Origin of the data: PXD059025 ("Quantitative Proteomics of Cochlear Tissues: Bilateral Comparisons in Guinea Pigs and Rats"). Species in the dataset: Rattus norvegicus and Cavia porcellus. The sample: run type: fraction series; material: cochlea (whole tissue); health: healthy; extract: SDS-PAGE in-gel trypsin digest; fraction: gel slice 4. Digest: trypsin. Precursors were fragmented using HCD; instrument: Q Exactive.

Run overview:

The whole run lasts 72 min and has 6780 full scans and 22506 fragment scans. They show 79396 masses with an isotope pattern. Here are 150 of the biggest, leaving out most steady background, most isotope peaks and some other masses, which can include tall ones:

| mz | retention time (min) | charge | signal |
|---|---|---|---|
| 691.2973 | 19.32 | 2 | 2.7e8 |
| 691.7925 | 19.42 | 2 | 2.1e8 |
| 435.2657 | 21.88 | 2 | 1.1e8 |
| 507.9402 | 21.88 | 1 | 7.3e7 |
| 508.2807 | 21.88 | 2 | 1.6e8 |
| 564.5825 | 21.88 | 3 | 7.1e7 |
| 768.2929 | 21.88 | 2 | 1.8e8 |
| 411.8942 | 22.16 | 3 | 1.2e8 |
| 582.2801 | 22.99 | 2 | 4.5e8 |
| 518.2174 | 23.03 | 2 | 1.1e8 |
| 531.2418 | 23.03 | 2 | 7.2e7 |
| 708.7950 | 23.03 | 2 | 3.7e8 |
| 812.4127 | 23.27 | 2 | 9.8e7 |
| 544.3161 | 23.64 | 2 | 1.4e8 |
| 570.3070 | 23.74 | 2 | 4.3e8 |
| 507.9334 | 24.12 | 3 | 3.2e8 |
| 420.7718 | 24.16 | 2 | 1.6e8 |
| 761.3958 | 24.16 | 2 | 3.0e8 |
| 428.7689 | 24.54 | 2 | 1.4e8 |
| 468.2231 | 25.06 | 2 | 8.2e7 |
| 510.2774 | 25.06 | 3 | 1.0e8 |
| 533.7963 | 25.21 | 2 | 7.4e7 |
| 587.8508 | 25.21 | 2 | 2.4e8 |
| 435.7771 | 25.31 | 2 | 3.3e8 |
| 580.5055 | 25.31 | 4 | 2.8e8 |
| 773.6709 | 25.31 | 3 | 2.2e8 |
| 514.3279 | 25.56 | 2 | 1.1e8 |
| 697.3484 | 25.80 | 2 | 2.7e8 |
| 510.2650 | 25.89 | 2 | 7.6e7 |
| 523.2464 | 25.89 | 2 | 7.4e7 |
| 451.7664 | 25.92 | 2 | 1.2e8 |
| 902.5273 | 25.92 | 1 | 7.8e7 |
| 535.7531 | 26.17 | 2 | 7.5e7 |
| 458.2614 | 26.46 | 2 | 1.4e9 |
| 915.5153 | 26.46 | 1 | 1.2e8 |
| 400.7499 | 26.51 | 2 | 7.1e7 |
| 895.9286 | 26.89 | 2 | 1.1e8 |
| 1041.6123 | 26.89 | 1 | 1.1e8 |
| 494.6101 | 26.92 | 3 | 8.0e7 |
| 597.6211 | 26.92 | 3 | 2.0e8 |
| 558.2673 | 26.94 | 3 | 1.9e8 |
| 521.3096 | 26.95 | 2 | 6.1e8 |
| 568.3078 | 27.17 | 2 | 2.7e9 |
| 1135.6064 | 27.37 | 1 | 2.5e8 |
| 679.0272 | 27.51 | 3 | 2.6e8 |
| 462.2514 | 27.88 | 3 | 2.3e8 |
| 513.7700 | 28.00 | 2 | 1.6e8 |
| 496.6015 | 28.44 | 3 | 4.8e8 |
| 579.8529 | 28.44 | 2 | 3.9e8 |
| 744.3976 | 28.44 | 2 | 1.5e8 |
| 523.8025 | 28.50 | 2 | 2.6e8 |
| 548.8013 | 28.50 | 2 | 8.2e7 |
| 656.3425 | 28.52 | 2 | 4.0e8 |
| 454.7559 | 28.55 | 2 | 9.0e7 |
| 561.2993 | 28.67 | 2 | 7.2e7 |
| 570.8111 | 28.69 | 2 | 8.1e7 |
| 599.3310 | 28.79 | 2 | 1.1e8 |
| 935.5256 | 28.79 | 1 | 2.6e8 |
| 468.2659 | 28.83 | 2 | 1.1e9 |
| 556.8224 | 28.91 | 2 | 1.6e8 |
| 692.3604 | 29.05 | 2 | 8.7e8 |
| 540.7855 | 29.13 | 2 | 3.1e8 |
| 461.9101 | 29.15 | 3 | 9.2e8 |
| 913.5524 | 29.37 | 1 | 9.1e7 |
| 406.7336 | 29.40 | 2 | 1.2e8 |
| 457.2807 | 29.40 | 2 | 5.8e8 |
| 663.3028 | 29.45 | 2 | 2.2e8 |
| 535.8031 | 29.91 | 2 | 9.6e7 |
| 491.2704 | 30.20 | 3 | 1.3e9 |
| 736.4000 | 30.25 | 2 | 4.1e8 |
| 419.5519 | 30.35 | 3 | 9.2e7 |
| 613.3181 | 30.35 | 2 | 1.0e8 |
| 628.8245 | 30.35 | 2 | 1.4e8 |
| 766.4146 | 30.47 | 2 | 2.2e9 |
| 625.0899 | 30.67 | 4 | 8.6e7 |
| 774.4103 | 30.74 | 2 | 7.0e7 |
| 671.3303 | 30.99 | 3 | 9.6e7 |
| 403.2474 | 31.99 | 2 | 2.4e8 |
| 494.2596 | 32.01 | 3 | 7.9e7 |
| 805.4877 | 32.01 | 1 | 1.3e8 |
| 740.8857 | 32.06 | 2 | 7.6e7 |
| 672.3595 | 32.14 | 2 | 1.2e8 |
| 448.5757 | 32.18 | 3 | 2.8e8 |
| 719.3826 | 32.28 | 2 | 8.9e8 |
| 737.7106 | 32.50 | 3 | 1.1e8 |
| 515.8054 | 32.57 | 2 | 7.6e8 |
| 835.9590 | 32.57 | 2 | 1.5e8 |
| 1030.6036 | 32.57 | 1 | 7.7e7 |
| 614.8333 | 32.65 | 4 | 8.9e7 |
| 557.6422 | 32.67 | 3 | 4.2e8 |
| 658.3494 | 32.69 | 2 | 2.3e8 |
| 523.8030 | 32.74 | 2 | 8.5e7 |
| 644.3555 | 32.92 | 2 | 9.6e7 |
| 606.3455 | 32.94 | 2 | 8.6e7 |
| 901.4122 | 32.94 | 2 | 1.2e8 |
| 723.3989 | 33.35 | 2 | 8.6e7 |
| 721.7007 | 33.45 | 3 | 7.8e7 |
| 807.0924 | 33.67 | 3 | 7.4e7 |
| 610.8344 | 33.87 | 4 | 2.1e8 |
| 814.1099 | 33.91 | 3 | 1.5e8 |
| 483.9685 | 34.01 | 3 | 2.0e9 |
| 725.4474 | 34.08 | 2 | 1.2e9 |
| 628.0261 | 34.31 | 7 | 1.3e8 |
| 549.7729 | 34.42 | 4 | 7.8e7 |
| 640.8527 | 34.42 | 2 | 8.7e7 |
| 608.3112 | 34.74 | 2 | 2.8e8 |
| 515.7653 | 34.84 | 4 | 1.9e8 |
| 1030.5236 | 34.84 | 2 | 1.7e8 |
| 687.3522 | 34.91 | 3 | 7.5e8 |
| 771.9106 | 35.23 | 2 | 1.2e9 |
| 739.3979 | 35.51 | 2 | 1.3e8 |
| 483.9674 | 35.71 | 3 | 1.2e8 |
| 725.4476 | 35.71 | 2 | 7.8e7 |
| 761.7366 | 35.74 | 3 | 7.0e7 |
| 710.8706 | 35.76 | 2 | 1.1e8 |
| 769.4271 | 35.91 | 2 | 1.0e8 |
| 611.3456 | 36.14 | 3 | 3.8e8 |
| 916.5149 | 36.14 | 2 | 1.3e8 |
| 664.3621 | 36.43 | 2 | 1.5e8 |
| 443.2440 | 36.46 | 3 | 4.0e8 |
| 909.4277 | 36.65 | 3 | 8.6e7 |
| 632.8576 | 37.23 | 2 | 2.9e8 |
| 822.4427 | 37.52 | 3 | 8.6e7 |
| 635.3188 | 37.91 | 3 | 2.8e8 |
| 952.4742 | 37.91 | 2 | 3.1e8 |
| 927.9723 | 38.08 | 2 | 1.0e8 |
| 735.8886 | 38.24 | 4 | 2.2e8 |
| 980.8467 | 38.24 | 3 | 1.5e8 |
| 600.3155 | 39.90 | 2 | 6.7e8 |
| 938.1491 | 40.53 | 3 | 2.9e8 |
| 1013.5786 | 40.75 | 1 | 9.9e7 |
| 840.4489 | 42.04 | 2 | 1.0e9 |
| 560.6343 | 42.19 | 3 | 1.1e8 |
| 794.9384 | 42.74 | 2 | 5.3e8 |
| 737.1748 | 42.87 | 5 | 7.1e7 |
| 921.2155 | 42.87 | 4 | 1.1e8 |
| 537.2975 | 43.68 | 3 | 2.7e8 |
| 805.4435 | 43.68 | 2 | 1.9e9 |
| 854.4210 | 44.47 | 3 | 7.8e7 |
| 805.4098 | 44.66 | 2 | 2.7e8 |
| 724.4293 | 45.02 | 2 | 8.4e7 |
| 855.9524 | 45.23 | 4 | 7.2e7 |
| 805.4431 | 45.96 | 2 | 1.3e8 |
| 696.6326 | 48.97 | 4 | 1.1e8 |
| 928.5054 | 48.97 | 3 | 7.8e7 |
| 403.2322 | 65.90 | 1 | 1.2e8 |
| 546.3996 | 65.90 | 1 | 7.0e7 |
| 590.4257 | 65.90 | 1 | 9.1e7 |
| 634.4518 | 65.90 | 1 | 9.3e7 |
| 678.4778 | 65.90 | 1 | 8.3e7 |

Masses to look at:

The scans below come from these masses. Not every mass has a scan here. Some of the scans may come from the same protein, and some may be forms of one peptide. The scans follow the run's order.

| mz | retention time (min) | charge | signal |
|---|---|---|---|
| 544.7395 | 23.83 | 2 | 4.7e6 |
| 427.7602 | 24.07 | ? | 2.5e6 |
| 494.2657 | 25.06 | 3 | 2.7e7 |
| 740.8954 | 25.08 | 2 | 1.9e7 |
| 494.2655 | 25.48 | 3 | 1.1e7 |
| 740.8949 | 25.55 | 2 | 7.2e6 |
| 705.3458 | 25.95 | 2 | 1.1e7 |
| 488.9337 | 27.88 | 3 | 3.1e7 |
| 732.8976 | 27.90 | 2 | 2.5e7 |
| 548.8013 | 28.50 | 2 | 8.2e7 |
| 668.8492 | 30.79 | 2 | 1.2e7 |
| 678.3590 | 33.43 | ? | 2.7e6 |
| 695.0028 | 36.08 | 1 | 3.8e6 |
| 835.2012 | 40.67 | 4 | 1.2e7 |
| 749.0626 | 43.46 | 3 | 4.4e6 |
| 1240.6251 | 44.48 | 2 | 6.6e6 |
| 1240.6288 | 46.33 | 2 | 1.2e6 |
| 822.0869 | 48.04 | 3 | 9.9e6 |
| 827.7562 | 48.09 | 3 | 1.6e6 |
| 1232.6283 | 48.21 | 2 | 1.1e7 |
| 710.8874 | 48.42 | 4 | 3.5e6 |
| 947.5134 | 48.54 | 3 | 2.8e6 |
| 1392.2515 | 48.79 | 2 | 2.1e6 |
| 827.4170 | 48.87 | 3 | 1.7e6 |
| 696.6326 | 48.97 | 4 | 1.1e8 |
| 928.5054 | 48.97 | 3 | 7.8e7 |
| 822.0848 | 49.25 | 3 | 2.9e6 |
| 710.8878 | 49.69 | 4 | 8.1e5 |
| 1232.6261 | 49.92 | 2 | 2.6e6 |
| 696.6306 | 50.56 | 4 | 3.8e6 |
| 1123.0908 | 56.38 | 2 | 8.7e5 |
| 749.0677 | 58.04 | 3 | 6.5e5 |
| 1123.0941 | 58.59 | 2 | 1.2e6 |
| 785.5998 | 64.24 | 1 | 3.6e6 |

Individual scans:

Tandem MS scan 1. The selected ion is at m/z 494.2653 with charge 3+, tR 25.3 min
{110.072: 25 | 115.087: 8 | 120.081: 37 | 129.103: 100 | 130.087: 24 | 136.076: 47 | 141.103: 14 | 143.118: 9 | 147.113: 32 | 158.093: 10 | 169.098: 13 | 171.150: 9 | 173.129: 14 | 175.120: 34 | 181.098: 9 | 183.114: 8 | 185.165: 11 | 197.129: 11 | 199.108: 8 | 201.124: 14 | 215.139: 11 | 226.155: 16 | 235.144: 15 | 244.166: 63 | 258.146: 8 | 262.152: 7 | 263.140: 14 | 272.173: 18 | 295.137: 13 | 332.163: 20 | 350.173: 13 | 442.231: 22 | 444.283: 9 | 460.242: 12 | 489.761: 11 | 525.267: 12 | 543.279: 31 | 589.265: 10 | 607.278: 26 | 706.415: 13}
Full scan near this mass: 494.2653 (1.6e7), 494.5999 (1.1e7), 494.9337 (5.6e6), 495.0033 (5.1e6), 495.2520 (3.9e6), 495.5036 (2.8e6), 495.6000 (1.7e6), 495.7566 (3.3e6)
Ion assignments:
ion	m/z
y1-18	129.10
y1-17	130.09
Imm-Y	136.08
y1	147.11
y2-18	226.16
y2	244.17
b5-18(2+)	295.14
internal PAY	332.16
internal YVS	350.17
b4-18	442.23
y4	444.28
b4	460.24
b5-64	543.28
b5-18	589.27
b5	607.28
y6	706.42
Putative peptide: KTETM(ox)PAYVSLPK
ID confidence: 0.99
Not ruled out: none close

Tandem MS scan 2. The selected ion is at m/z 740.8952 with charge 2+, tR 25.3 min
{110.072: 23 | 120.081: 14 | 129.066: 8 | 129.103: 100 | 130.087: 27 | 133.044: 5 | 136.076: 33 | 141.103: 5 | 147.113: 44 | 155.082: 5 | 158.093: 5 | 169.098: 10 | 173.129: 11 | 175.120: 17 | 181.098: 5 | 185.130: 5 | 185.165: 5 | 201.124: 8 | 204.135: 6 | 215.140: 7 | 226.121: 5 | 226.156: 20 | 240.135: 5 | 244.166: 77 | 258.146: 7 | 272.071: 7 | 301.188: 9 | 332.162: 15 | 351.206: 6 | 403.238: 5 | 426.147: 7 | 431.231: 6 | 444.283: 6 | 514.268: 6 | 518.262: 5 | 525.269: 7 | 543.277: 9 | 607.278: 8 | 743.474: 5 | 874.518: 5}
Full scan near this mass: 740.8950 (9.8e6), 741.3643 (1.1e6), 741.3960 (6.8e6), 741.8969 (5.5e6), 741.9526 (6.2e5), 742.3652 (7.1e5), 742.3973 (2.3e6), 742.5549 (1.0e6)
The same neutral mass as scan 1, in a different charge state and at about the same time. Shared peaks include scan 1's b5, y1, y2 and y4.
Ion assignments:
ion	m/z
y1-18	129.10
y1-17	130.09
Imm-Y	136.08
y1	147.11
y2-18	226.16
y2	244.17
internal PAY	332.16
internal PAYV	431.23
y4	444.28
internal PAYVS	518.26
b5-64	543.28
b5	607.28
Putative peptide: KTETM(ox)PAYVSLPK
ID confidence: 0.90
Not ruled out: none close

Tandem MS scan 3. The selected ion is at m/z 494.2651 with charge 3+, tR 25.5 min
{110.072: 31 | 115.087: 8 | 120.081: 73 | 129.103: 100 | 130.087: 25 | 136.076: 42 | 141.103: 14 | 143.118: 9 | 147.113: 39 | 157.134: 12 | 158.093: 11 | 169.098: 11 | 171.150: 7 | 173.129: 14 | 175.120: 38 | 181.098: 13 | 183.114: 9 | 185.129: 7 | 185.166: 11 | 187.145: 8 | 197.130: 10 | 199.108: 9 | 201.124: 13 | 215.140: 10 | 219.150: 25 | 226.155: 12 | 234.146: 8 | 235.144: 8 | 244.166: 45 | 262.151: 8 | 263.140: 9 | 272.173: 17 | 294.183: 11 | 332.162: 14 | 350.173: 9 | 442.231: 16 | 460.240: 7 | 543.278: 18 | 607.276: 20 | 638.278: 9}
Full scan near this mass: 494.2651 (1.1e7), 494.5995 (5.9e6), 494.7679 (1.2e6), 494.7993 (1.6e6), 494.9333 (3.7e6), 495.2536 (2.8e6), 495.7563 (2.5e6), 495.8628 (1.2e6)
Same precursor as scan 1 and at about the same time. Recurring here: that scan's b4, b5, y1 and y2.
Ion assignments:
ion	m/z
y1-18	129.10
y1-17	130.09
Imm-Y	136.08
y1	147.11
y2-18	226.16
y2	244.17
internal PAY	332.16
internal YVS	350.17
b4-18	442.23
b4	460.24
b5-64	543.28
b5	607.28
Putative peptide: KTETM(ox)PAYVSLPK
ID confidence: 0.90
Not ruled out: none close

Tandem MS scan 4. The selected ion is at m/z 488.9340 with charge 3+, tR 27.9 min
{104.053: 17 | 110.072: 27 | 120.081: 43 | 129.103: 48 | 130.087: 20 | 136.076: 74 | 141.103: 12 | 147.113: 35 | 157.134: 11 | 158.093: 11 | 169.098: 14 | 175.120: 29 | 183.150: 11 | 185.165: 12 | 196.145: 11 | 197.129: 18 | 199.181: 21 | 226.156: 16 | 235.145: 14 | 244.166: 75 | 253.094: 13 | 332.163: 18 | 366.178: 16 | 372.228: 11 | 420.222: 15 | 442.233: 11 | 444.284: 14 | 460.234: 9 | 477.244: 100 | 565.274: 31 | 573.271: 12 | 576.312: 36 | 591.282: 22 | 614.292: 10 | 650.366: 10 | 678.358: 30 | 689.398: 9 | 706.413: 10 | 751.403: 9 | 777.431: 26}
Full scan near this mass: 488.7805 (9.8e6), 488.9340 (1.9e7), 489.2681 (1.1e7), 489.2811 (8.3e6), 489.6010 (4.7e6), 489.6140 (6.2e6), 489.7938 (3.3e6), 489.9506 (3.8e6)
Against scan 3, the neutral mass is about 15.99 Da lighter. Shared peaks include scan 3's y1 and y2. Moved by the same mass: that scan's b5 to 591.28.
Ion assignments:
ion	m/z
Imm-M	104.05
y1-18	129.10
y1-17	130.09
Imm-Y	136.08
y1	147.11
y2-18	226.16
y2	244.17
internal PAY	332.16
b4-18	442.23
y4	444.28
b5-18	573.27
b5	591.28
y6	706.41
Putative peptide: KTETMPAYVSLPK
ID confidence: 0.99
Not ruled out: none close

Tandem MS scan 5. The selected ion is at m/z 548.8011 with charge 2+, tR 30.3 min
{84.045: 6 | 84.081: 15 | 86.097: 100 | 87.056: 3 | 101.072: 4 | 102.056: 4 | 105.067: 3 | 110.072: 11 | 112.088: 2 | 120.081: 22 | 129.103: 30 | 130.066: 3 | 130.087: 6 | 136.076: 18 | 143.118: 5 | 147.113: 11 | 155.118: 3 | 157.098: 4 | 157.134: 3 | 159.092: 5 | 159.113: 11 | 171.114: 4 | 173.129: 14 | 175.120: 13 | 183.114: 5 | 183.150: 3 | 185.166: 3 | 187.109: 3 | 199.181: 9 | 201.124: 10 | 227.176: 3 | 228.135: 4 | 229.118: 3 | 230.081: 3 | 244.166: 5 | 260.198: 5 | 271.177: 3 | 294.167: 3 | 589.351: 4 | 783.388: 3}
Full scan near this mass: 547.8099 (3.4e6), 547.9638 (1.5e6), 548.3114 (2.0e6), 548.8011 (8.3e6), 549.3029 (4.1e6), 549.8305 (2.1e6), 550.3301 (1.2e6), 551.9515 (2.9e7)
Ion assignments:
ion	m/z
Imm-K-17	84.08
Imm-L/I	86.10
y1-18	129.10
y1-17	130.09
Imm-Y	136.08
y1	147.11
a2	173.13
b2-18	183.11
b2	201.12
internal DL	229.12
y2	260.20
y7	783.39
Putative peptide: LSISGTYDLK
ID confidence: 0.90
Not ruled out: none close

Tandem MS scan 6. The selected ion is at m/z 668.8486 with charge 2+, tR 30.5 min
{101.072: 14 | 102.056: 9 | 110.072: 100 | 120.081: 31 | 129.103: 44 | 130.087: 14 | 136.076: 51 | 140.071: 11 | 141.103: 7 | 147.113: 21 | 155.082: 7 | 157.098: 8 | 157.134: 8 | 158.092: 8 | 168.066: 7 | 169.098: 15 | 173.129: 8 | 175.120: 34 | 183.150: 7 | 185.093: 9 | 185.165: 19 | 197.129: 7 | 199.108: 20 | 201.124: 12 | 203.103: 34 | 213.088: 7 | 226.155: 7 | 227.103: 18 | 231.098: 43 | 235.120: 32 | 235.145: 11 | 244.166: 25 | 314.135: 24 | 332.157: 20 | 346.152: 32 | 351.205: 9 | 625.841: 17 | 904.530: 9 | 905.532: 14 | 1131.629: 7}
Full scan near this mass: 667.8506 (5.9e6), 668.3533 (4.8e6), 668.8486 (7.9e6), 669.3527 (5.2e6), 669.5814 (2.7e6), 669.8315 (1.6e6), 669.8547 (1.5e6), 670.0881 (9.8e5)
Ion assignments:
ion	m/z
Imm-E	102.06
y1-18	129.10
y1-17	130.09
Imm-Y	136.08
y1	147.11
a2	203.10
b2-18	213.09
y2-18	226.16
b2	231.10
y2	244.17
b3-18	314.14
Putative peptide: TETMPAYVSLPK
ID confidence: 0.90
Not ruled out: none close

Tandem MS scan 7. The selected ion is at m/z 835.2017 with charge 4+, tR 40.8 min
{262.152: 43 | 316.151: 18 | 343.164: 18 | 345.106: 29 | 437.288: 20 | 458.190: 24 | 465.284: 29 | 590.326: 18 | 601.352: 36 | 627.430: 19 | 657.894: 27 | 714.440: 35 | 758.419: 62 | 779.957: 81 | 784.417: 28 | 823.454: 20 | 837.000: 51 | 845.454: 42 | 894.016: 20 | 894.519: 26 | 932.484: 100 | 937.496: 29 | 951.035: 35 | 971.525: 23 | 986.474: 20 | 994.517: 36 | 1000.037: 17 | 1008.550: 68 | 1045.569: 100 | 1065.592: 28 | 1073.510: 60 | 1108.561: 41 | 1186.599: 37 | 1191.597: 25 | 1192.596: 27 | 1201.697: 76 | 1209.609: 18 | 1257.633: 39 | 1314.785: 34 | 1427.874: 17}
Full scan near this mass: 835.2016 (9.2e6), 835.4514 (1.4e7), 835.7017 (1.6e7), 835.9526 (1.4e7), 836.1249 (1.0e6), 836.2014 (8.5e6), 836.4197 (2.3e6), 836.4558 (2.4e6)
Ion assignments:
ion	m/z
b15(2+)	758.42
y24(2+)	1191.60
y11-17	1192.60
y11	1209.61
b26-17(2+)	1257.63
Putative peptide: LTDVGSVKRVTSGQSLGSLTAASVESMESLSLK
ID confidence: 0.30
Not ruled out: none close

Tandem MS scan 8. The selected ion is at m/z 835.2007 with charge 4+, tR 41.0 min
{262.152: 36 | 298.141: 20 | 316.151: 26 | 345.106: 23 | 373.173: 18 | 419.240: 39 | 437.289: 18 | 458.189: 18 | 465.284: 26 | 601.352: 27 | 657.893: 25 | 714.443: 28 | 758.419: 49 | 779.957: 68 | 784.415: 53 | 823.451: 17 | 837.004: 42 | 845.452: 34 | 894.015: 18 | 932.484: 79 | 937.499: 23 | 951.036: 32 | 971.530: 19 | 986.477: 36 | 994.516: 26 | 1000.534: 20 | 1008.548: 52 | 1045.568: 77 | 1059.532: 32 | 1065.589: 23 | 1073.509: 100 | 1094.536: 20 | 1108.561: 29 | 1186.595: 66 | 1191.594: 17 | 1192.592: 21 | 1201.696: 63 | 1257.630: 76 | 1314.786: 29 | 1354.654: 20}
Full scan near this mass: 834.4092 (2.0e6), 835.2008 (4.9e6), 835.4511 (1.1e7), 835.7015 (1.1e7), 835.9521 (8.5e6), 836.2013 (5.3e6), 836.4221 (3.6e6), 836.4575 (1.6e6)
Ion assignments: -
Putative peptide: unidentified

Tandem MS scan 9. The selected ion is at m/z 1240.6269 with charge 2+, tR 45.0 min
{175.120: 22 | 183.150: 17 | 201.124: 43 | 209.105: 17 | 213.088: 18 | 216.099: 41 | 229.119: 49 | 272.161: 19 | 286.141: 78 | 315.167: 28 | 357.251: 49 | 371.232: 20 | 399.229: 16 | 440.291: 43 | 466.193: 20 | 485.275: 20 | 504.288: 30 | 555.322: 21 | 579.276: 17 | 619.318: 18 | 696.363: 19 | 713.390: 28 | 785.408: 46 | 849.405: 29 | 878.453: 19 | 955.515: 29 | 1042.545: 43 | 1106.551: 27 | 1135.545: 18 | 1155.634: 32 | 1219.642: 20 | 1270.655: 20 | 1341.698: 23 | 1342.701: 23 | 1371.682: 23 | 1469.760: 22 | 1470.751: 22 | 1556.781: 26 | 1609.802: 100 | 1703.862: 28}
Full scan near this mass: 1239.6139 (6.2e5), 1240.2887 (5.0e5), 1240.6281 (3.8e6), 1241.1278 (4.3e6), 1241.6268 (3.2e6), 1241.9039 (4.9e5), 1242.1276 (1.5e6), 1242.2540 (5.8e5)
Ion assignments:
ion	m/z
a2	201.12
internal SGA	216.10
b2	229.12
internal GIT	272.16
b3	286.14
internal TNV	315.17
y3	357.25
a4	371.23
b4	399.23
y4-64	440.29
y4	504.29
y5-64	555.32
y5	619.32
b7-17	696.36
b7	713.39
y7-64	785.41
y7	849.41
y9-64	955.52
y10-64	1042.55
y10	1106.55
y11-64	1155.63
y11	1219.64
y12-64	1270.66
y13-64	1341.70
y13-64 iso1	1342.70
y15-64	1469.76
y15-64 iso1	1470.75
y17-64	1703.86
Putative peptide: DLGITNVFSGAADLSGITEDM(ox)PLK
ID confidence: 0.90
Not ruled out: none close

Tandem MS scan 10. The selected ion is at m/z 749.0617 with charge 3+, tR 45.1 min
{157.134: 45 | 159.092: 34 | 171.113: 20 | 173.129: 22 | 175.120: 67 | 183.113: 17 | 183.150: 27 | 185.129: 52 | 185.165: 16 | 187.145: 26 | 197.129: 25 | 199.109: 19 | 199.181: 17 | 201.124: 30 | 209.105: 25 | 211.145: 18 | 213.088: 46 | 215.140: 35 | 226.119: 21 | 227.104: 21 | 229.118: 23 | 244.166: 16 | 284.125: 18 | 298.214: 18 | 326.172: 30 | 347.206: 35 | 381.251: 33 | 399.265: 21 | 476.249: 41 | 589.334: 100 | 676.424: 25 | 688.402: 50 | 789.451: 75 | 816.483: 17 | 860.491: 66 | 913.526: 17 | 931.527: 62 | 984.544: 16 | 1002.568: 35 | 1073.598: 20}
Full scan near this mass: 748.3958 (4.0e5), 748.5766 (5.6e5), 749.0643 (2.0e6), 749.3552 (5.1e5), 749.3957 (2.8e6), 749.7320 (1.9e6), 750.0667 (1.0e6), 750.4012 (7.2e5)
Ion assignments:
ion	m/z
a2	157.13
internal TV-28	173.13
y1	175.12
internal TV-18	183.11
b2	185.13
internal LT-28	187.15
internal LT-18	197.13
internal TV	201.12
internal LT	215.14
internal ID	229.12
b3	298.21
y3	347.21
b4-18	381.25
b4	399.27
y4	476.25
y5	589.33
y6	688.40
y7	789.45
y8	860.49
y9	931.53
y10-18	984.54
y10	1002.57
y11	1073.60
Putative peptide: ALLTIDEEGTEAAAATVLEATR
ID confidence: 0.99
Not ruled out: none close

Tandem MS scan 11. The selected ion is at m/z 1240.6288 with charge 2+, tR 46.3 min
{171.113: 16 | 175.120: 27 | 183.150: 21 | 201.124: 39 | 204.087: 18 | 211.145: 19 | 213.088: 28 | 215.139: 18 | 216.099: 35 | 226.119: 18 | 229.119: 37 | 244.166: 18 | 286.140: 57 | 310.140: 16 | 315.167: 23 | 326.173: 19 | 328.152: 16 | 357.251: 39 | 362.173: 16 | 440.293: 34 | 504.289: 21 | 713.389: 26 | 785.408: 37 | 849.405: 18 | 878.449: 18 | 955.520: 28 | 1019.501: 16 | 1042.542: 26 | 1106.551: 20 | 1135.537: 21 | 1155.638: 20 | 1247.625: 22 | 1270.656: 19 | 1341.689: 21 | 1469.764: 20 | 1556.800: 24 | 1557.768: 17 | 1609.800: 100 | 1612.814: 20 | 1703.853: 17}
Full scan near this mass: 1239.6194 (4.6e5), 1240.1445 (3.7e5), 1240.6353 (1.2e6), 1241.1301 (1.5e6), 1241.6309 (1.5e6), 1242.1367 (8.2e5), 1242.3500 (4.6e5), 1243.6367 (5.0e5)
Same precursor as scan 9. Shared peaks include scan 9's b2, b3, b7, y3, y4, y7 and y10.
Ion assignments:
ion	m/z
a2	201.12
internal SGA	216.10
b2	229.12
b3	286.14
internal TNV	315.17
y3	357.25
y4	504.29
b7	713.39
y7-64	785.41
y7	849.41
y9-64	955.52
y9	1019.50
y10-64	1042.54
y10	1106.55
y12-64	1270.66
y13-64	1341.69
y17-64	1703.85
Putative peptide: DLGITNVFSGAADLSGITEDM(ox)PLK
ID confidence: 0.90
Not ruled out: none close

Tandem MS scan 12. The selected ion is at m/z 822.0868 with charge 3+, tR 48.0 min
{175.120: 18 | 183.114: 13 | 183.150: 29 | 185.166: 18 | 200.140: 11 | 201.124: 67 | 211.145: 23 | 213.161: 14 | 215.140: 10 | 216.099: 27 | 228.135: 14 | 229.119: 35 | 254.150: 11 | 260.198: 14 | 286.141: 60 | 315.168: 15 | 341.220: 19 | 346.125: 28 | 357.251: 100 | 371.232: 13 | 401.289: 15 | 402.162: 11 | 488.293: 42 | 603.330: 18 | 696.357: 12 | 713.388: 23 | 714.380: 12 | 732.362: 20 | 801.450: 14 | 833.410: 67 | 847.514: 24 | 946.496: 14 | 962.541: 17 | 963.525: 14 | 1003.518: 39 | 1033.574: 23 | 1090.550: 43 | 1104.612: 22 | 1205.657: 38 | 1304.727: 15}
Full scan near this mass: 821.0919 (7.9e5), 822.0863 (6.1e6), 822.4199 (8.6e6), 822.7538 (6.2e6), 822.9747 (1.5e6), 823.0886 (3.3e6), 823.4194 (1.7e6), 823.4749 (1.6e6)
Against scan 9, the neutral mass is about 16.00 Da lighter. The peaks in common include scan 9's b2, b3, b7 and y3. Shifted by that mass: scan 9's y4 to 488.29, y7 to 833.41, y10 to 1090.55.
Ion assignments:
ion	m/z
internal PL-28	183.15
a2	201.12
internal PL	211.15
internal IT	215.14
internal TN	216.10
b2	229.12
y2	260.20
b3	286.14
internal TNV	315.17
internal TED	346.13
y3	357.25
internal LSGI	371.23
y4	488.29
b7-17	696.36
b7	713.39
y6	732.36
y7	833.41
y8	946.50
y9	1003.52
y10	1090.55
Putative peptide: DLGITNVFSGAADLSGITEDMPLK
ID confidence: 0.90
Not ruled out: none close
Probable second peptide in the scan: IVQVTAADAFLDLIR, charge 2, m/z 822.97; its peaks: y1 175.12, b2 213.16, b3 341.22, y3 401.29, y8 962.54, y9 1033.57, y10 1104.61, y11 1205.66, y12 1304.73

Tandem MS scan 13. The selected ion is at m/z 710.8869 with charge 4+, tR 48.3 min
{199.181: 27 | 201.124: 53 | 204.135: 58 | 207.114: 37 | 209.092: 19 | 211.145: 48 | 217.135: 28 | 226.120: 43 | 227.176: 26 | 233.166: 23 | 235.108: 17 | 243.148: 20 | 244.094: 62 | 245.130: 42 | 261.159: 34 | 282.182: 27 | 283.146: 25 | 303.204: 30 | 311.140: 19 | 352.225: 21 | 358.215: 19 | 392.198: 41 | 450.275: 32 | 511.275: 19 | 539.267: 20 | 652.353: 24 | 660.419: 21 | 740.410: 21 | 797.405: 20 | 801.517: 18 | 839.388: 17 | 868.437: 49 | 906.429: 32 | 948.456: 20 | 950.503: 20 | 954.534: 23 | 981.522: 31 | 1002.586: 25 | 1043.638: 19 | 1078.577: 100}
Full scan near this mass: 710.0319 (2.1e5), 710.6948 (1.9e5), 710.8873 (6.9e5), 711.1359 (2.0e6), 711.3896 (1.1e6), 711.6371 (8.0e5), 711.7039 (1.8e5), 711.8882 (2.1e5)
Ion assignments:
ion	m/z
b2	201.12
y2	204.14
y5(2+)	282.18
y3	303.20
internal PLF	358.22
internal PFF	392.20
y4	450.28
internal PFFF	539.27
internal PFFFL	652.35
b8	981.52
Putative peptide: LSFNKPFFFLIIDH(cam)STDTPLFVGK
ID confidence: 0.20
Not ruled out: LSFNKPFFFLIIDHSTD(cam)TPLFVGK, 0.05; LSFNKPFFFLIID(cam)HSTDTPLFVGK, 0.05
The site of the modification is ambiguous.

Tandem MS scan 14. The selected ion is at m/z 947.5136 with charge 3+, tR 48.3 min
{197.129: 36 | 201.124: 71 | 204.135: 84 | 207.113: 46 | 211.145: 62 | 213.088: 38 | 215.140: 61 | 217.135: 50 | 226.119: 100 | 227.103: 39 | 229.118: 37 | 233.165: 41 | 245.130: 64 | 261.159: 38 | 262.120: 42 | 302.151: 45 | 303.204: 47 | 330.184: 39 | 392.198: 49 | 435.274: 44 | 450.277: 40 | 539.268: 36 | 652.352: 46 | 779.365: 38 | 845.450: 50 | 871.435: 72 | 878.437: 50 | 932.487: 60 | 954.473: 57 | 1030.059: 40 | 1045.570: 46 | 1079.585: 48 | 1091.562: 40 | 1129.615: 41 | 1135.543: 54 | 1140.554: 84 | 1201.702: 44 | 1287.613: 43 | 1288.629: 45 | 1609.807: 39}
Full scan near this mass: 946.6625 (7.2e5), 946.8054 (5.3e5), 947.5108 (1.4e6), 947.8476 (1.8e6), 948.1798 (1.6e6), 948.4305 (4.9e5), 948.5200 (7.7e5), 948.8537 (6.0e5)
Ion assignments:
ion	m/z
b2	201.12
y2	204.14
y3	303.20
b3-18	330.18
y4	450.28
Putative peptide: LSFNKPFFFLIIDH(cam)STDTPLFVGK
ID confidence: 0.20
Not ruled out: LSFNKPFFFLIIDHSTD(cam)TPLFVGK, 0.05
The site of the modification is ambiguous.

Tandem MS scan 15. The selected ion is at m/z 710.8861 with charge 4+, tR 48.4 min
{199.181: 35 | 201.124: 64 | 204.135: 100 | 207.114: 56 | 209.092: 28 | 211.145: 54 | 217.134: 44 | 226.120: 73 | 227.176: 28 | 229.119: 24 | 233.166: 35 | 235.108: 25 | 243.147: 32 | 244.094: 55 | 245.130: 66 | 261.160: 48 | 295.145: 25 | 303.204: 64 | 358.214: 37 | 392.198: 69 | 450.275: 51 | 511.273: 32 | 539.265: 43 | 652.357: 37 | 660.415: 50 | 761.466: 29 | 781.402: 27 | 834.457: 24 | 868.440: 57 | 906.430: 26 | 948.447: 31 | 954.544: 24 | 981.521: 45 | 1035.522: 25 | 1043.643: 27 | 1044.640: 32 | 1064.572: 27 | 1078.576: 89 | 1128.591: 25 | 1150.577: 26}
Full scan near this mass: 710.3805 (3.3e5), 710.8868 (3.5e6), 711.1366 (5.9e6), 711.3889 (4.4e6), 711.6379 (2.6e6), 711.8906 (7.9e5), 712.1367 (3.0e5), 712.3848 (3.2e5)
Ion assignments:
ion	m/z
b2	201.12
y2	204.14
y3	303.20
internal PLF	358.21
internal PFF	392.20
y4	450.28
internal PFFF	539.27
internal PFFFL	652.36
y6	660.42
y7	761.47
b7	834.46
b8	981.52
y10	1064.57
b9	1128.59
Putative peptide: LSFNKPFFFLIIDH(cam)STDTPLFVGK
ID confidence: 0.30
Not ruled out: LSFNKPFFFLIID(cam)HSTDTPLFVGK, 0.05
The site of the modification is ambiguous.

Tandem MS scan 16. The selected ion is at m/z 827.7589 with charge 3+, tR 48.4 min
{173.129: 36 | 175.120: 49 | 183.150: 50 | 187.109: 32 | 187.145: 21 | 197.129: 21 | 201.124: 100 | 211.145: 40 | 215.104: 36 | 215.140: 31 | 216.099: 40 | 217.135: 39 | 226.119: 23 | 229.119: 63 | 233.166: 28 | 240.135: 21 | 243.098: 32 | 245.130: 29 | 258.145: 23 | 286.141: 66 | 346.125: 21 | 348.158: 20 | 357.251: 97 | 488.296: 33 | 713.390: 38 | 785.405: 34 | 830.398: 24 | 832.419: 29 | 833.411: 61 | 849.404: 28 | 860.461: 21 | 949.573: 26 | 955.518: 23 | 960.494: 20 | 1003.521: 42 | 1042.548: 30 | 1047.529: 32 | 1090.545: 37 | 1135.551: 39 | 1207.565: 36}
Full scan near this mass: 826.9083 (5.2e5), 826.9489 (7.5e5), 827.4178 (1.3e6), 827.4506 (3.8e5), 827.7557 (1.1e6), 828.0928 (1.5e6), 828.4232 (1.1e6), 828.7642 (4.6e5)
Ion assignments:
ion	m/z
a2	201.12
internal SGA	216.10
b2	229.12
a3	258.15
b3	286.14
internal TED	346.13
y3	357.25
b7	713.39
y7-64	785.41
y7	849.40
b8	860.46
y9-64	955.52
y10-64	1042.55
Putative peptide: DLGITNVFSGAADLSGITEDM(ox)PLK with an M+1 precursor
ID confidence: 0.80
Not ruled out: none close

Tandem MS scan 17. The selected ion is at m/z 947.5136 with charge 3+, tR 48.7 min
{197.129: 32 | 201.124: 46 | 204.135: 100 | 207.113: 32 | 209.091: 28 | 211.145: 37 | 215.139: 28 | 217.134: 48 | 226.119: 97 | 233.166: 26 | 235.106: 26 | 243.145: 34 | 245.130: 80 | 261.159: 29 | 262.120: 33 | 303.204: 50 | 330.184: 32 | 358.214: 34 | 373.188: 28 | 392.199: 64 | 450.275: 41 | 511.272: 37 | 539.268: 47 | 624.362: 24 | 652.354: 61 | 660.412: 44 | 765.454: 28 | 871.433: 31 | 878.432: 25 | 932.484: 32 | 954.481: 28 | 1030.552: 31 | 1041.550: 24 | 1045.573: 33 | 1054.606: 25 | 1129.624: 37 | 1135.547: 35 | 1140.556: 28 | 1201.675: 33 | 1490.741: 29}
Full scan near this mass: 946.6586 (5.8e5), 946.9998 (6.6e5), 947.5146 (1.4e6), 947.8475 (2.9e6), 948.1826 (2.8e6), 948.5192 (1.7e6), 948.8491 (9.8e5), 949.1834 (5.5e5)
Ion assignments:
ion	m/z
b2	201.12
y2	204.14
y3	303.20
b3-18	330.18
internal PLF	358.21
internal PFF	392.20
y4	450.28
internal PFFF	539.27
internal PFFFL	652.35
y6	660.41
Putative peptide: LSFNKPFFFLIIDH(cam)STDTPLFVGK
ID confidence: 0.25
Not ruled out: LSFNKPFFFLIID(cam)HSTDTPLFVGK, 0.05
The site of the modification is ambiguous.

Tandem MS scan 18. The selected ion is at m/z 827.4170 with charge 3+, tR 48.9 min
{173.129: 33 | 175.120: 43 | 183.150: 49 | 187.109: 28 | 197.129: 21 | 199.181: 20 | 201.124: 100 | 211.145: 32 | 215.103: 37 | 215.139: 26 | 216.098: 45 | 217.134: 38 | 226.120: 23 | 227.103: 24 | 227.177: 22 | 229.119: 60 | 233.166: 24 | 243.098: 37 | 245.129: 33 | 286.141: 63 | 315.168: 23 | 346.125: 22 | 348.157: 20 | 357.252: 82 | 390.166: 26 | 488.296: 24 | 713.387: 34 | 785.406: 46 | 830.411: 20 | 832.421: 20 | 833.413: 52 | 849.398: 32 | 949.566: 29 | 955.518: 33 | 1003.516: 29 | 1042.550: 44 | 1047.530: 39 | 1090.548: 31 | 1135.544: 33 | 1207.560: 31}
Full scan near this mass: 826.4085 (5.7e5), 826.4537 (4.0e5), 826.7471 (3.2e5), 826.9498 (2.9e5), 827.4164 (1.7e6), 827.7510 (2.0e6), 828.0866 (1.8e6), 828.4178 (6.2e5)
Same neutral mass as scan 9, in a different charge state, but 4 min later. Recurring here: scan 9's b2, b3, b7, y3 and y7.
Ion assignments:
ion	m/z
a2	201.12
internal SGA	216.10
b2	229.12
b3	286.14
internal TNV	315.17
internal TED	346.13
y3	357.25
b7	713.39
y7-64	785.41
y7	849.40
y9-64	955.52
y10-64	1042.55
Putative peptide: DLGITNVFSGAADLSGITEDM(ox)PLK
ID confidence: 0.60
Not ruled out: none close

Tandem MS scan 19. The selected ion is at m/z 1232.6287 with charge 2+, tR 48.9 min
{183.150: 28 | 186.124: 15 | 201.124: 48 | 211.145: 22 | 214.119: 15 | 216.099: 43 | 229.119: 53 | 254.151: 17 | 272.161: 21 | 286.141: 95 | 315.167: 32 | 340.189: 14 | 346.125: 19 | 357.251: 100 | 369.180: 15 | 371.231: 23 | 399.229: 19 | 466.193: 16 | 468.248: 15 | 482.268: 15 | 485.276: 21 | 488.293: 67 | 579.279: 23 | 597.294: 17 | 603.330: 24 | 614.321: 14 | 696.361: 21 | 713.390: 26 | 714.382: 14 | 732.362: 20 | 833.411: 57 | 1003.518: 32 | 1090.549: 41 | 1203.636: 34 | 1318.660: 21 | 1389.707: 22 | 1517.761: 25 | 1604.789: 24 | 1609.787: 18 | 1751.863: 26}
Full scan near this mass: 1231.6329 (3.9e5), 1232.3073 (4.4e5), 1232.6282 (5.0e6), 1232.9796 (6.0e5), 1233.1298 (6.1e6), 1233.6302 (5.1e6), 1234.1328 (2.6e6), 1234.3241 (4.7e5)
Same neutral mass as scan 12, in a different charge state. Recurring here: that scan's b3, b7, y3, y4, y6, y7, y9 and y10.
Ion assignments:
ion	m/z
internal PL-28	183.15
internal NV-28	186.12
a2	201.12
internal PL	211.15
internal NV	214.12
internal TN	216.10
b2	229.12
internal GIT-18	254.15
internal GIT	272.16
b3	286.14
internal TNV	315.17
internal TED	346.13
y3	357.25
a4	371.23
b4	399.23
b5-18	482.27
y4	488.29
b6-17	597.29
b6	614.32
b7-17	696.36
b7	713.39
y6	732.36
y7	833.41
y9	1003.52
y10	1090.55
y11	1203.64
y12	1318.66
y13	1389.71
y15	1517.76
y16	1604.79
y17	1751.86
Putative peptide: DLGITNVFSGAADLSGITEDMPLK
ID confidence: 0.99
Not ruled out: none close

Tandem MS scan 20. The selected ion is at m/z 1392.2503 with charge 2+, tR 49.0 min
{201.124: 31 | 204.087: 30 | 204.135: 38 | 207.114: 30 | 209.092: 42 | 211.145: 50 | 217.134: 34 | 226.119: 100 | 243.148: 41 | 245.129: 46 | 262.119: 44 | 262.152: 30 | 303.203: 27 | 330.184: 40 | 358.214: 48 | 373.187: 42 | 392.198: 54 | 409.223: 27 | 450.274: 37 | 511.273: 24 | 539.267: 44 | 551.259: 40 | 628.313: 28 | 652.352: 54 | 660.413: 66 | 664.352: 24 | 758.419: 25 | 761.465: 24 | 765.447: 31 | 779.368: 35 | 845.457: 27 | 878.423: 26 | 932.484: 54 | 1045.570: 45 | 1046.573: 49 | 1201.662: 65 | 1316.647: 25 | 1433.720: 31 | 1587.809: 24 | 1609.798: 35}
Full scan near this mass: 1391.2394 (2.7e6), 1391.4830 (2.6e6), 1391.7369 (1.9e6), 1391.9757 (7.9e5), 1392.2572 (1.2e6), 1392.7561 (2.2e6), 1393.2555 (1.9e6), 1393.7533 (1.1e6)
Ion assignments:
ion	m/z
b2	201.12
y2	204.14
y3	303.20
b3-18	330.18
internal PLF	358.21
internal PFF	392.20
y4	450.27
internal PFFF	539.27
internal PFFFL	652.35
y6	660.41
y7	761.47
y10-18	1046.57
y12	1316.65
Putative peptide: LSFNKPFFFLIIDHSTDTPLFVGK
ID confidence: 0.90
Not ruled out: none close

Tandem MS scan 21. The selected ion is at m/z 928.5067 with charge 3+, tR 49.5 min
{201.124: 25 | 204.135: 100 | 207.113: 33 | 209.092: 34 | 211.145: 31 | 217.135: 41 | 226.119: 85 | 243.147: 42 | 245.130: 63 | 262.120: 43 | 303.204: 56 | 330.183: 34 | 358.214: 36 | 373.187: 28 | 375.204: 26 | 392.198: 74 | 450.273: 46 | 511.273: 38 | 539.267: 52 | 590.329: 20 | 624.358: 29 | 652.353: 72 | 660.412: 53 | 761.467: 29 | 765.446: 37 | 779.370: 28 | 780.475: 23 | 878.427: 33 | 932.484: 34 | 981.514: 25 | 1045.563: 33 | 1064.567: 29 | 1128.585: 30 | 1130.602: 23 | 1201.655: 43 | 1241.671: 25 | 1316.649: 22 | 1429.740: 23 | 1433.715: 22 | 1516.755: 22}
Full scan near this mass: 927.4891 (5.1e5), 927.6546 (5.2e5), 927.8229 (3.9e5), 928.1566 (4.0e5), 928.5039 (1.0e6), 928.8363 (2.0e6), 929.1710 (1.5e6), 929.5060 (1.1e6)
Same neutral mass as scan 20, in a different charge state. The peaks in common include scan 20's b2, y2, y3, y4, y6, y7 and y12.
Ion assignments:
ion	m/z
b2	201.12
y2	204.14
y3	303.20
b3-18	330.18
internal PLF	358.21
internal PFF	392.20
y4	450.27
internal PFFF	539.27
b5	590.33
internal PFFFL	652.35
y6	660.41
y7	761.47
b8	981.51
y10	1064.57
b9	1128.59
b10	1241.67
y12	1316.65
y13	1429.74
Putative peptide: LSFNKPFFFLIIDHSTDTPLFVGK
ID confidence: 0.99
Not ruled out: none close

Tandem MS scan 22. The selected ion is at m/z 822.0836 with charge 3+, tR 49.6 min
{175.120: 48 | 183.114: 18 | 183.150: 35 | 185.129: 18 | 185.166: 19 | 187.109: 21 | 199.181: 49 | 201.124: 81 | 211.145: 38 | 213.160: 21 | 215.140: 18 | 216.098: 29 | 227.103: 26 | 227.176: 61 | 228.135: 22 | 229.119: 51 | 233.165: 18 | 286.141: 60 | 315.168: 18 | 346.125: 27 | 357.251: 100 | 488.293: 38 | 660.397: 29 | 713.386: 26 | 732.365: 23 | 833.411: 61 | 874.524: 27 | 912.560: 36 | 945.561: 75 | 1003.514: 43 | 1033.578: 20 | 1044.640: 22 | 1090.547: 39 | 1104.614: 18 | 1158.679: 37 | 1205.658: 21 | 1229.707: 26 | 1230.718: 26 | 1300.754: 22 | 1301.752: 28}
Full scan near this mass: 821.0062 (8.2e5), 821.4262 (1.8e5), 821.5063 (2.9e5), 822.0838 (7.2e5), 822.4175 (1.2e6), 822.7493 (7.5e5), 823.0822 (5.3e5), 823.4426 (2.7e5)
The same precursor as scan 12, but 2 min later. Shared peaks include that scan's b3, b7, y3, y4, y6, y7, y9 and y10.
Ion assignments:
ion	m/z
a2	201.12
internal SGA	216.10
b2	229.12
b3	286.14
internal TNV	315.17
internal TED	346.13
y3	357.25
y4	488.29
b7	713.39
y6	732.37
y7	833.41
y9	1003.51
y10	1090.55
Putative peptide: DLGITNVFSGAADLSGITEDMPLK
ID confidence: 0.90
Not ruled out: none close
Probable second peptide in the scan: LLLAANVATLGLLMAR, charge 2, m/z 820.51; its peaks: y1 175.12, b2 227.18, y8 874.52, y9 945.56, y12 1229.71, y13 1300.75

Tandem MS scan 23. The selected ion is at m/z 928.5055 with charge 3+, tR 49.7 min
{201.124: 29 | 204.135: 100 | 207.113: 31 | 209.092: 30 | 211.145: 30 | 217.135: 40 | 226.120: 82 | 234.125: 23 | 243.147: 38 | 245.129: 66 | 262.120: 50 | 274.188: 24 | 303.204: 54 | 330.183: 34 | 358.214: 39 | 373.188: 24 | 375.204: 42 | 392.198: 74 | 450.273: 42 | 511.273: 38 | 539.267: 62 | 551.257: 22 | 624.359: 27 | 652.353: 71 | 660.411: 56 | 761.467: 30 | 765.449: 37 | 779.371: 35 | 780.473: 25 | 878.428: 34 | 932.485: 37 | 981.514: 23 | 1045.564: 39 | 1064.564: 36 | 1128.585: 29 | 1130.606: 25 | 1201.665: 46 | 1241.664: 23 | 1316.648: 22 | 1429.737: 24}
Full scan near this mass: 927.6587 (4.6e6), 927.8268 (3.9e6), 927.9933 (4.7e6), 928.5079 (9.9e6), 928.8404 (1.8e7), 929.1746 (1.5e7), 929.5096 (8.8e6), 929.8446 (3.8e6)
The same precursor as scan 21 and at about the same time. Shared peaks include scan 21's y2, y3, y4, y6, y7, y10, y12 and y13.
Ion assignments:
ion	m/z
b2	201.12
y2	204.14
y3	303.20
b3-18	330.18
internal PLF	358.21
internal PFF	392.20
y4	450.27
internal PFFF	539.27
internal PFFFL	652.35
y6	660.41
y7	761.47
b8	981.51
y10	1064.56
b9	1128.59
b10	1241.66
y12	1316.65
y13	1429.74
Putative peptide: LSFNKPFFFLIIDHSTDTPLFVGK
ID confidence: 0.99
Not ruled out: none close

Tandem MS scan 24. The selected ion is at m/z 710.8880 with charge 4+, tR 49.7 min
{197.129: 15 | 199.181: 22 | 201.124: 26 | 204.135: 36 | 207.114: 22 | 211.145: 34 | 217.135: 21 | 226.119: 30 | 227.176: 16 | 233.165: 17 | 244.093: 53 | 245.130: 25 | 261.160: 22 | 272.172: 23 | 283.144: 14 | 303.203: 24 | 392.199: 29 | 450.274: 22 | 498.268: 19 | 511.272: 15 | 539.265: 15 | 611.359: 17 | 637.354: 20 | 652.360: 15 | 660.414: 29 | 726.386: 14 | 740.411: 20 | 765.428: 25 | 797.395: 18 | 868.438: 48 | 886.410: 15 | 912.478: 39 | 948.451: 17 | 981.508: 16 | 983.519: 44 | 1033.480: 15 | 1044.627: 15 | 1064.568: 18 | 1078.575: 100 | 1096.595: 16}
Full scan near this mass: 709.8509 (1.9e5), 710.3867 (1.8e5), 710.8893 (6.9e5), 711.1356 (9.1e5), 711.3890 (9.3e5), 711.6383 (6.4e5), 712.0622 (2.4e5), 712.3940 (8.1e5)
Ion assignments: -
Putative peptide: unknown

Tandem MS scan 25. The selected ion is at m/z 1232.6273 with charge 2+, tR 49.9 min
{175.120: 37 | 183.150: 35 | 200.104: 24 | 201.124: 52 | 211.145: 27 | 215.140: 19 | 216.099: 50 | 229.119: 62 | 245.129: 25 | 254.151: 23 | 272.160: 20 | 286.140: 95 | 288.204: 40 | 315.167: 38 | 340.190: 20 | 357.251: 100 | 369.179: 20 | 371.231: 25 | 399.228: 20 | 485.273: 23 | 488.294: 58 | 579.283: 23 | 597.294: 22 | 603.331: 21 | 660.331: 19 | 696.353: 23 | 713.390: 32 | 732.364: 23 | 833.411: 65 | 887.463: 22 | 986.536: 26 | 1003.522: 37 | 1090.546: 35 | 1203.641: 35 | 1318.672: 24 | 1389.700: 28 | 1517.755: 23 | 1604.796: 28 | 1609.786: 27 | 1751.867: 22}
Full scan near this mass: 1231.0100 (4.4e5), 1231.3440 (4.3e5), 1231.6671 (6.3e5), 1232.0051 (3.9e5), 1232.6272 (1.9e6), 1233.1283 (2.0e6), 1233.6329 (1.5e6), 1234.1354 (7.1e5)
Same neutral mass as scan 12, at another charge, but 2 min later. Recurring here: scan 12's b3, b7, y3, y4, y6, y7, y9 and y10.
Ion assignments:
ion	m/z
internal PL-28	183.15
internal GAA	200.10
a2	201.12
internal PL	211.15
internal IT	215.14
internal TN	216.10
b2	229.12
internal GIT-18	254.15
internal GIT	272.16
b3	286.14
internal TNV	315.17
y3	357.25
a4	371.23
b4	399.23
y4	488.29
b6-17	597.29
y5	603.33
b7-17	696.35
b7	713.39
y6	732.36
y7	833.41
y9	1003.52
y10	1090.55
y11	1203.64
y12	1318.67
y13	1389.70
y15	1517.76
y16	1604.80
y17	1751.87
Putative peptide: DLGITNVFSGAADLSGITEDMPLK
ID confidence: 0.99
Not ruled out: none close

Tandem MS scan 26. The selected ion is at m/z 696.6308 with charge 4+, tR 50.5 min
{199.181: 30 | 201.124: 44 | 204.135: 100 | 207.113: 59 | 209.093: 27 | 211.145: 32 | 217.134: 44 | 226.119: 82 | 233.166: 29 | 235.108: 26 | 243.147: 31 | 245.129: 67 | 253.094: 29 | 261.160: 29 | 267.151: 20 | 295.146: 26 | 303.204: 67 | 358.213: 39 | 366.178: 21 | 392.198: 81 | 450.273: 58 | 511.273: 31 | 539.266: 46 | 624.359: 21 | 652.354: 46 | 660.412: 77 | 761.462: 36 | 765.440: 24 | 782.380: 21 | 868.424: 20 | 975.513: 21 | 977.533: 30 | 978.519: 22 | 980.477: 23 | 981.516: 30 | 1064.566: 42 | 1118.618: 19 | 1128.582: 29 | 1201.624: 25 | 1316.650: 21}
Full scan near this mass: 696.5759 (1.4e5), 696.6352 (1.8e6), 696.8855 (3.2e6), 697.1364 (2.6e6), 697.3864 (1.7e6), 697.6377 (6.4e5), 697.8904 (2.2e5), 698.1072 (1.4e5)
The same neutral mass as scan 23, at another charge. The peaks in common include scan 23's b9, y2, y3, y4, y6, y7, y10 and y12.
Ion assignments:
ion	m/z
b2	201.12
y2	204.14
y3	303.20
internal PLF	358.21
internal IDH	366.18
internal PFF	392.20
y4	450.27
internal PFFF	539.27
internal PFFFL	652.35
y6	660.41
y7	761.46
internal PFFFLI	765.44
y9	977.53
b8	981.52
y10	1064.57
b9	1128.58
y11	1201.62
y12	1316.65
Putative peptide: LSFNKPFFFLIIDHSTDTPLFVGK
ID confidence: 0.99
Not ruled out: none close

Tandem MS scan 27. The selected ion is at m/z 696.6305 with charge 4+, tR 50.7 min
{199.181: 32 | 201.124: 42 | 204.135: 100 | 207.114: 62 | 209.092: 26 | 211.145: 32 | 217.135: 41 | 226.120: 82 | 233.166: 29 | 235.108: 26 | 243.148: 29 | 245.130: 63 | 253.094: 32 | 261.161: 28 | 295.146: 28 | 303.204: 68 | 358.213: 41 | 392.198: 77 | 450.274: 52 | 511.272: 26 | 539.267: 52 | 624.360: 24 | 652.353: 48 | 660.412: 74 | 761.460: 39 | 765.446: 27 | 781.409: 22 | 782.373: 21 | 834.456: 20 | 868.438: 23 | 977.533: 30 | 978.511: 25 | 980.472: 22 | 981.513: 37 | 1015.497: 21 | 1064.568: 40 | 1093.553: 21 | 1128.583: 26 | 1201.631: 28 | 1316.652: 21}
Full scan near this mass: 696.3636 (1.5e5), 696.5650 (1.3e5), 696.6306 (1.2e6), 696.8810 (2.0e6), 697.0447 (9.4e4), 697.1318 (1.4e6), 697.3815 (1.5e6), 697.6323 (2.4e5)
Same precursor as scan 26 and at about the same time. The peaks in common include that scan's y3, y4, y6, y7, y9, y10, y11 and y12.
Ion assignments:
ion	m/z
b2	201.12
y2	204.14
y3	303.20
internal PLF	358.21
internal PFF	392.20
y4	450.27
internal PFFF	539.27
internal PFFFL	652.35
y6	660.41
y7	761.46
b7	834.46
y9	977.53
y10	1064.57
b9	1128.58
y11	1201.63
y12	1316.65
Putative peptide: LSFNKPFFFLIIDHSTDTPLFVGK
ID confidence: 0.99
Not ruled out: none close

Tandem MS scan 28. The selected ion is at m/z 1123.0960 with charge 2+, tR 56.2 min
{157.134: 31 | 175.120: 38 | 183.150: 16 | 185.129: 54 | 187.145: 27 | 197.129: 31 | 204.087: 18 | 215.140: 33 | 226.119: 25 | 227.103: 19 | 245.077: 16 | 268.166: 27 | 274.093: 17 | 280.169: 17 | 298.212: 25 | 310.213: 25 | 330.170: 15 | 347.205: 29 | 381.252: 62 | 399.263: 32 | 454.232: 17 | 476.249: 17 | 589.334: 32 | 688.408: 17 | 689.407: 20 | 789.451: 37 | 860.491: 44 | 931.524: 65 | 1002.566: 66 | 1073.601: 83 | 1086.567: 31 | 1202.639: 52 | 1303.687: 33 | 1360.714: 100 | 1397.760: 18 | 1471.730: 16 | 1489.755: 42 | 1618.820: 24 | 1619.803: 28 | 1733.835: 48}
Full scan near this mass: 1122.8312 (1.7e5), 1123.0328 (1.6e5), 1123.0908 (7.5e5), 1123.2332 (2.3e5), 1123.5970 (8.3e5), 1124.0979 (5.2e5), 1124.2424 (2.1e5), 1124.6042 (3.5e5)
Same neutral mass as scan 10, at another charge, but 11 min later. Shared peaks include that scan's y4, y5, y6, y7, y8, y9, y10 and y11.
Ion assignments:
ion	m/z
a2	157.13
y1	175.12
b2	185.13
internal LT-28	187.15
internal LT-18	197.13
internal LT	215.14
internal DE	245.08
b3	298.21
internal TID	330.17
y3	347.21
b4-18	381.25
b4	399.26
y4	476.25
y5	589.33
y6	688.41
y7	789.45
y8	860.49
y9	931.52
y10	1002.57
y11	1073.60
y12	1202.64
y13	1303.69
y14	1360.71
y15-18	1471.73
y15	1489.76
y16	1618.82
y17	1733.84
Putative peptide: ALLTIDEEGTEAAAATVLEATR
ID confidence: 0.99
Not ruled out: none close

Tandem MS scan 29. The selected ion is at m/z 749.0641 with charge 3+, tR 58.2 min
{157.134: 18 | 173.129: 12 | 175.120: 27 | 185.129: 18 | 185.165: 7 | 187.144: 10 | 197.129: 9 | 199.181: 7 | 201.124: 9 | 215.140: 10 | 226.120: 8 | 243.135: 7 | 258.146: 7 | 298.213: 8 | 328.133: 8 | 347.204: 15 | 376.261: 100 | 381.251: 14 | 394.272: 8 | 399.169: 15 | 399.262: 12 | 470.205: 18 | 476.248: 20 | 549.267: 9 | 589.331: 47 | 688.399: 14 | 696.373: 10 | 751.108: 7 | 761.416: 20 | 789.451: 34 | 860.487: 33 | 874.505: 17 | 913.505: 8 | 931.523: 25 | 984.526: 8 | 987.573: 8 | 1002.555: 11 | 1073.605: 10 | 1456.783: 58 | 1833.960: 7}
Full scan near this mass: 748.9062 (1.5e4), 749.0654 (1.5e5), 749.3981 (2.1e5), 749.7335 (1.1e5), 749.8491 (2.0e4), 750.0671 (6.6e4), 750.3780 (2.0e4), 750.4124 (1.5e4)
The same neutral mass as scan 28, at another charge, but 2 min later. Shared peaks include scan 28's y4, y5, y6, y7, y8, y9, y10 and y11.
Ion assignments:
ion	m/z
a2	157.13
internal TV-28	173.13
y1	175.12
b2	185.13
internal LT-28	187.14
internal LT-18	197.13
internal TV	201.12
internal LT	215.14
internal LE	243.14
b3	298.21
y3	347.20
b4-18	381.25
b4	399.26
y4	476.25
y5	589.33
y6	688.40
y7	789.45
y8	860.49
y9-18	913.51
y9	931.52
y10	1002.56
y11	1073.61
Putative peptide: ALLTIDEEGTEAAAATVLEATR
ID confidence: 0.99
Not ruled out: none close

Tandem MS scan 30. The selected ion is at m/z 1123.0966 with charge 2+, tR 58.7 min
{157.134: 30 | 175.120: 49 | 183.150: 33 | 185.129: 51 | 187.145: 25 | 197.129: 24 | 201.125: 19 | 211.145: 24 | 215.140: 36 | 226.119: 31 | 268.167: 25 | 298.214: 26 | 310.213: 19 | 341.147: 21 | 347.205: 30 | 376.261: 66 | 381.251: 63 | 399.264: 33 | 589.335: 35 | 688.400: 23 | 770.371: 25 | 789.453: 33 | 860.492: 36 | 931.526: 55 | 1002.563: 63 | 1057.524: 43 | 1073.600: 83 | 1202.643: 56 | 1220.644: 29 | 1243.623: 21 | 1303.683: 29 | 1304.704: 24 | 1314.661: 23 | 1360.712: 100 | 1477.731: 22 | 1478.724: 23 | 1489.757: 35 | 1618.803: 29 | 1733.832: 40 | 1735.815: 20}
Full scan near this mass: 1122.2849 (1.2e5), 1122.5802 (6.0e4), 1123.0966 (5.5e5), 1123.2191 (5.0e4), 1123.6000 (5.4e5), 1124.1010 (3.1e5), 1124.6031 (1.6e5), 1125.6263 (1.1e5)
The same precursor as scan 28, but 2 min later. Recurring here: scan 28's y10, y11, y12, y13, y14, y15, y16 and y17.
Ion assignments:
ion	m/z
a2	157.13
y1	175.12
b2	185.13
internal LT-28	187.15
internal LT-18	197.13
internal TV	201.13
internal LT	215.14
b3	298.21
y3	347.21
b4-18	381.25
b4	399.26
y5	589.34
y6	688.40
y7	789.45
y8	860.49
y9	931.53
y10	1002.56
y11	1073.60
y12	1202.64
b12	1243.62
y13	1303.68
b13	1314.66
y14	1360.71
y15	1489.76
y16	1618.80
y17	1733.83
Putative peptide: ALLTIDEEGTEAAAATVLEATR
ID confidence: 0.99
Not ruled out: none close

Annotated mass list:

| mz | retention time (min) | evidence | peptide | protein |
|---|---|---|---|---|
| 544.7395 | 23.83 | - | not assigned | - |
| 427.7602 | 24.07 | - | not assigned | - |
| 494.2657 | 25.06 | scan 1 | KTETM(ox)PAYVSLPK | SERPINA3K |
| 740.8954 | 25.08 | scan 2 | KTETM(ox)PAYVSLPK | SERPINA3K |
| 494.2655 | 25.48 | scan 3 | KTETM(ox)PAYVSLPK | SERPINA3K |
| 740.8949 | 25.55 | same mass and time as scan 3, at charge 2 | KTETM(ox)PAYVSLPK | SERPINA3K |
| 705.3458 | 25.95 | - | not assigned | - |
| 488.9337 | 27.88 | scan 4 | KTETMPAYVSLPK | SERPINA3K |
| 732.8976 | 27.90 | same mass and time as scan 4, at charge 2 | KTETMPAYVSLPK | SERPINA3K |
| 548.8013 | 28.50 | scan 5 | LSISGTYDLK | SERPINA3K (or a close relative) |
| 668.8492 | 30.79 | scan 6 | TETMPAYVSLPK | SERPINA3K |
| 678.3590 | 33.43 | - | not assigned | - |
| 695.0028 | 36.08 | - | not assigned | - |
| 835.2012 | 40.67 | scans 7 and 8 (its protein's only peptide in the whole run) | LTDVGSVKRVTSGQSLGSLTAASVESMESLSLK (only a guess) | Pld1, if the peptide is right (rests on one peptide) |
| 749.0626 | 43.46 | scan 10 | ALLTIDEEGTEAAAATVLEATR | SERPINA3K |
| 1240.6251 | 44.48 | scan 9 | DLGITNVFSGAADLSGITEDM(ox)PLK | SERPINA3K |
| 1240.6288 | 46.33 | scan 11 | DLGITNVFSGAADLSGITEDM(ox)PLK | SERPINA3K |
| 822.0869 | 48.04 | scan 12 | DLGITNVFSGAADLSGITEDMPLK | SERPINA3K |
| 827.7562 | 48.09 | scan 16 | DLGITNVFSGAADLSGITEDM(ox)PLK with an M+1 precursor (uncertain) | SERPINA3K, if the peptide is right |
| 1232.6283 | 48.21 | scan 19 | DLGITNVFSGAADLSGITEDMPLK | SERPINA3K |
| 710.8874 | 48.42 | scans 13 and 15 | LSFNKPFFFLIIDH(cam)STDTPLFVGK (only a guess) | SERPINA3K, if the peptide is right |
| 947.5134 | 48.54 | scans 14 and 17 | LSFNKPFFFLIIDH(cam)STDTPLFVGK (only a guess) | SERPINA3K, if the peptide is right |
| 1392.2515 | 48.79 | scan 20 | LSFNKPFFFLIIDHSTDTPLFVGK | SERPINA3K |
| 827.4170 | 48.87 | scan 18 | DLGITNVFSGAADLSGITEDM(ox)PLK (uncertain) | SERPINA3K, if the peptide is right |
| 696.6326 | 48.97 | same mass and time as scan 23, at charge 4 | LSFNKPFFFLIIDHSTDTPLFVGK | SERPINA3K |
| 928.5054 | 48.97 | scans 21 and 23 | LSFNKPFFFLIIDHSTDTPLFVGK | SERPINA3K |
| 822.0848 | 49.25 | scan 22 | DLGITNVFSGAADLSGITEDMPLK | SERPINA3K |
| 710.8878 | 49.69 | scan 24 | not assigned | - |
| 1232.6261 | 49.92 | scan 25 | DLGITNVFSGAADLSGITEDMPLK | SERPINA3K |
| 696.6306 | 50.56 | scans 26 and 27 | LSFNKPFFFLIIDHSTDTPLFVGK | SERPINA3K |
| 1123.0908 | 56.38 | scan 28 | ALLTIDEEGTEAAAATVLEATR | SERPINA3K |
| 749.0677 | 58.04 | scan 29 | ALLTIDEEGTEAAAATVLEATR | SERPINA3K |
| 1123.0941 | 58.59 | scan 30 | ALLTIDEEGTEAAAATVLEATR | SERPINA3K |
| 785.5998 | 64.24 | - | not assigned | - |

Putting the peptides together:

- Scans 1, 2, 3, 4, 5, 6, 9, 10, 11, 12, 19, 20, 21, 22, 23, 25, 26, 27, 28, 29 and 30: 6 peptides of Serine proteinase inhibitor A3K (SERPINA3K, P22323). These scans cover residues 294-316, 321-344, 352-373 and 380-403 of its 410 residues. 1 of the peptides could also come from a close relative. Scans 13, 14, 15, 16, 17 and 18 may belong here too.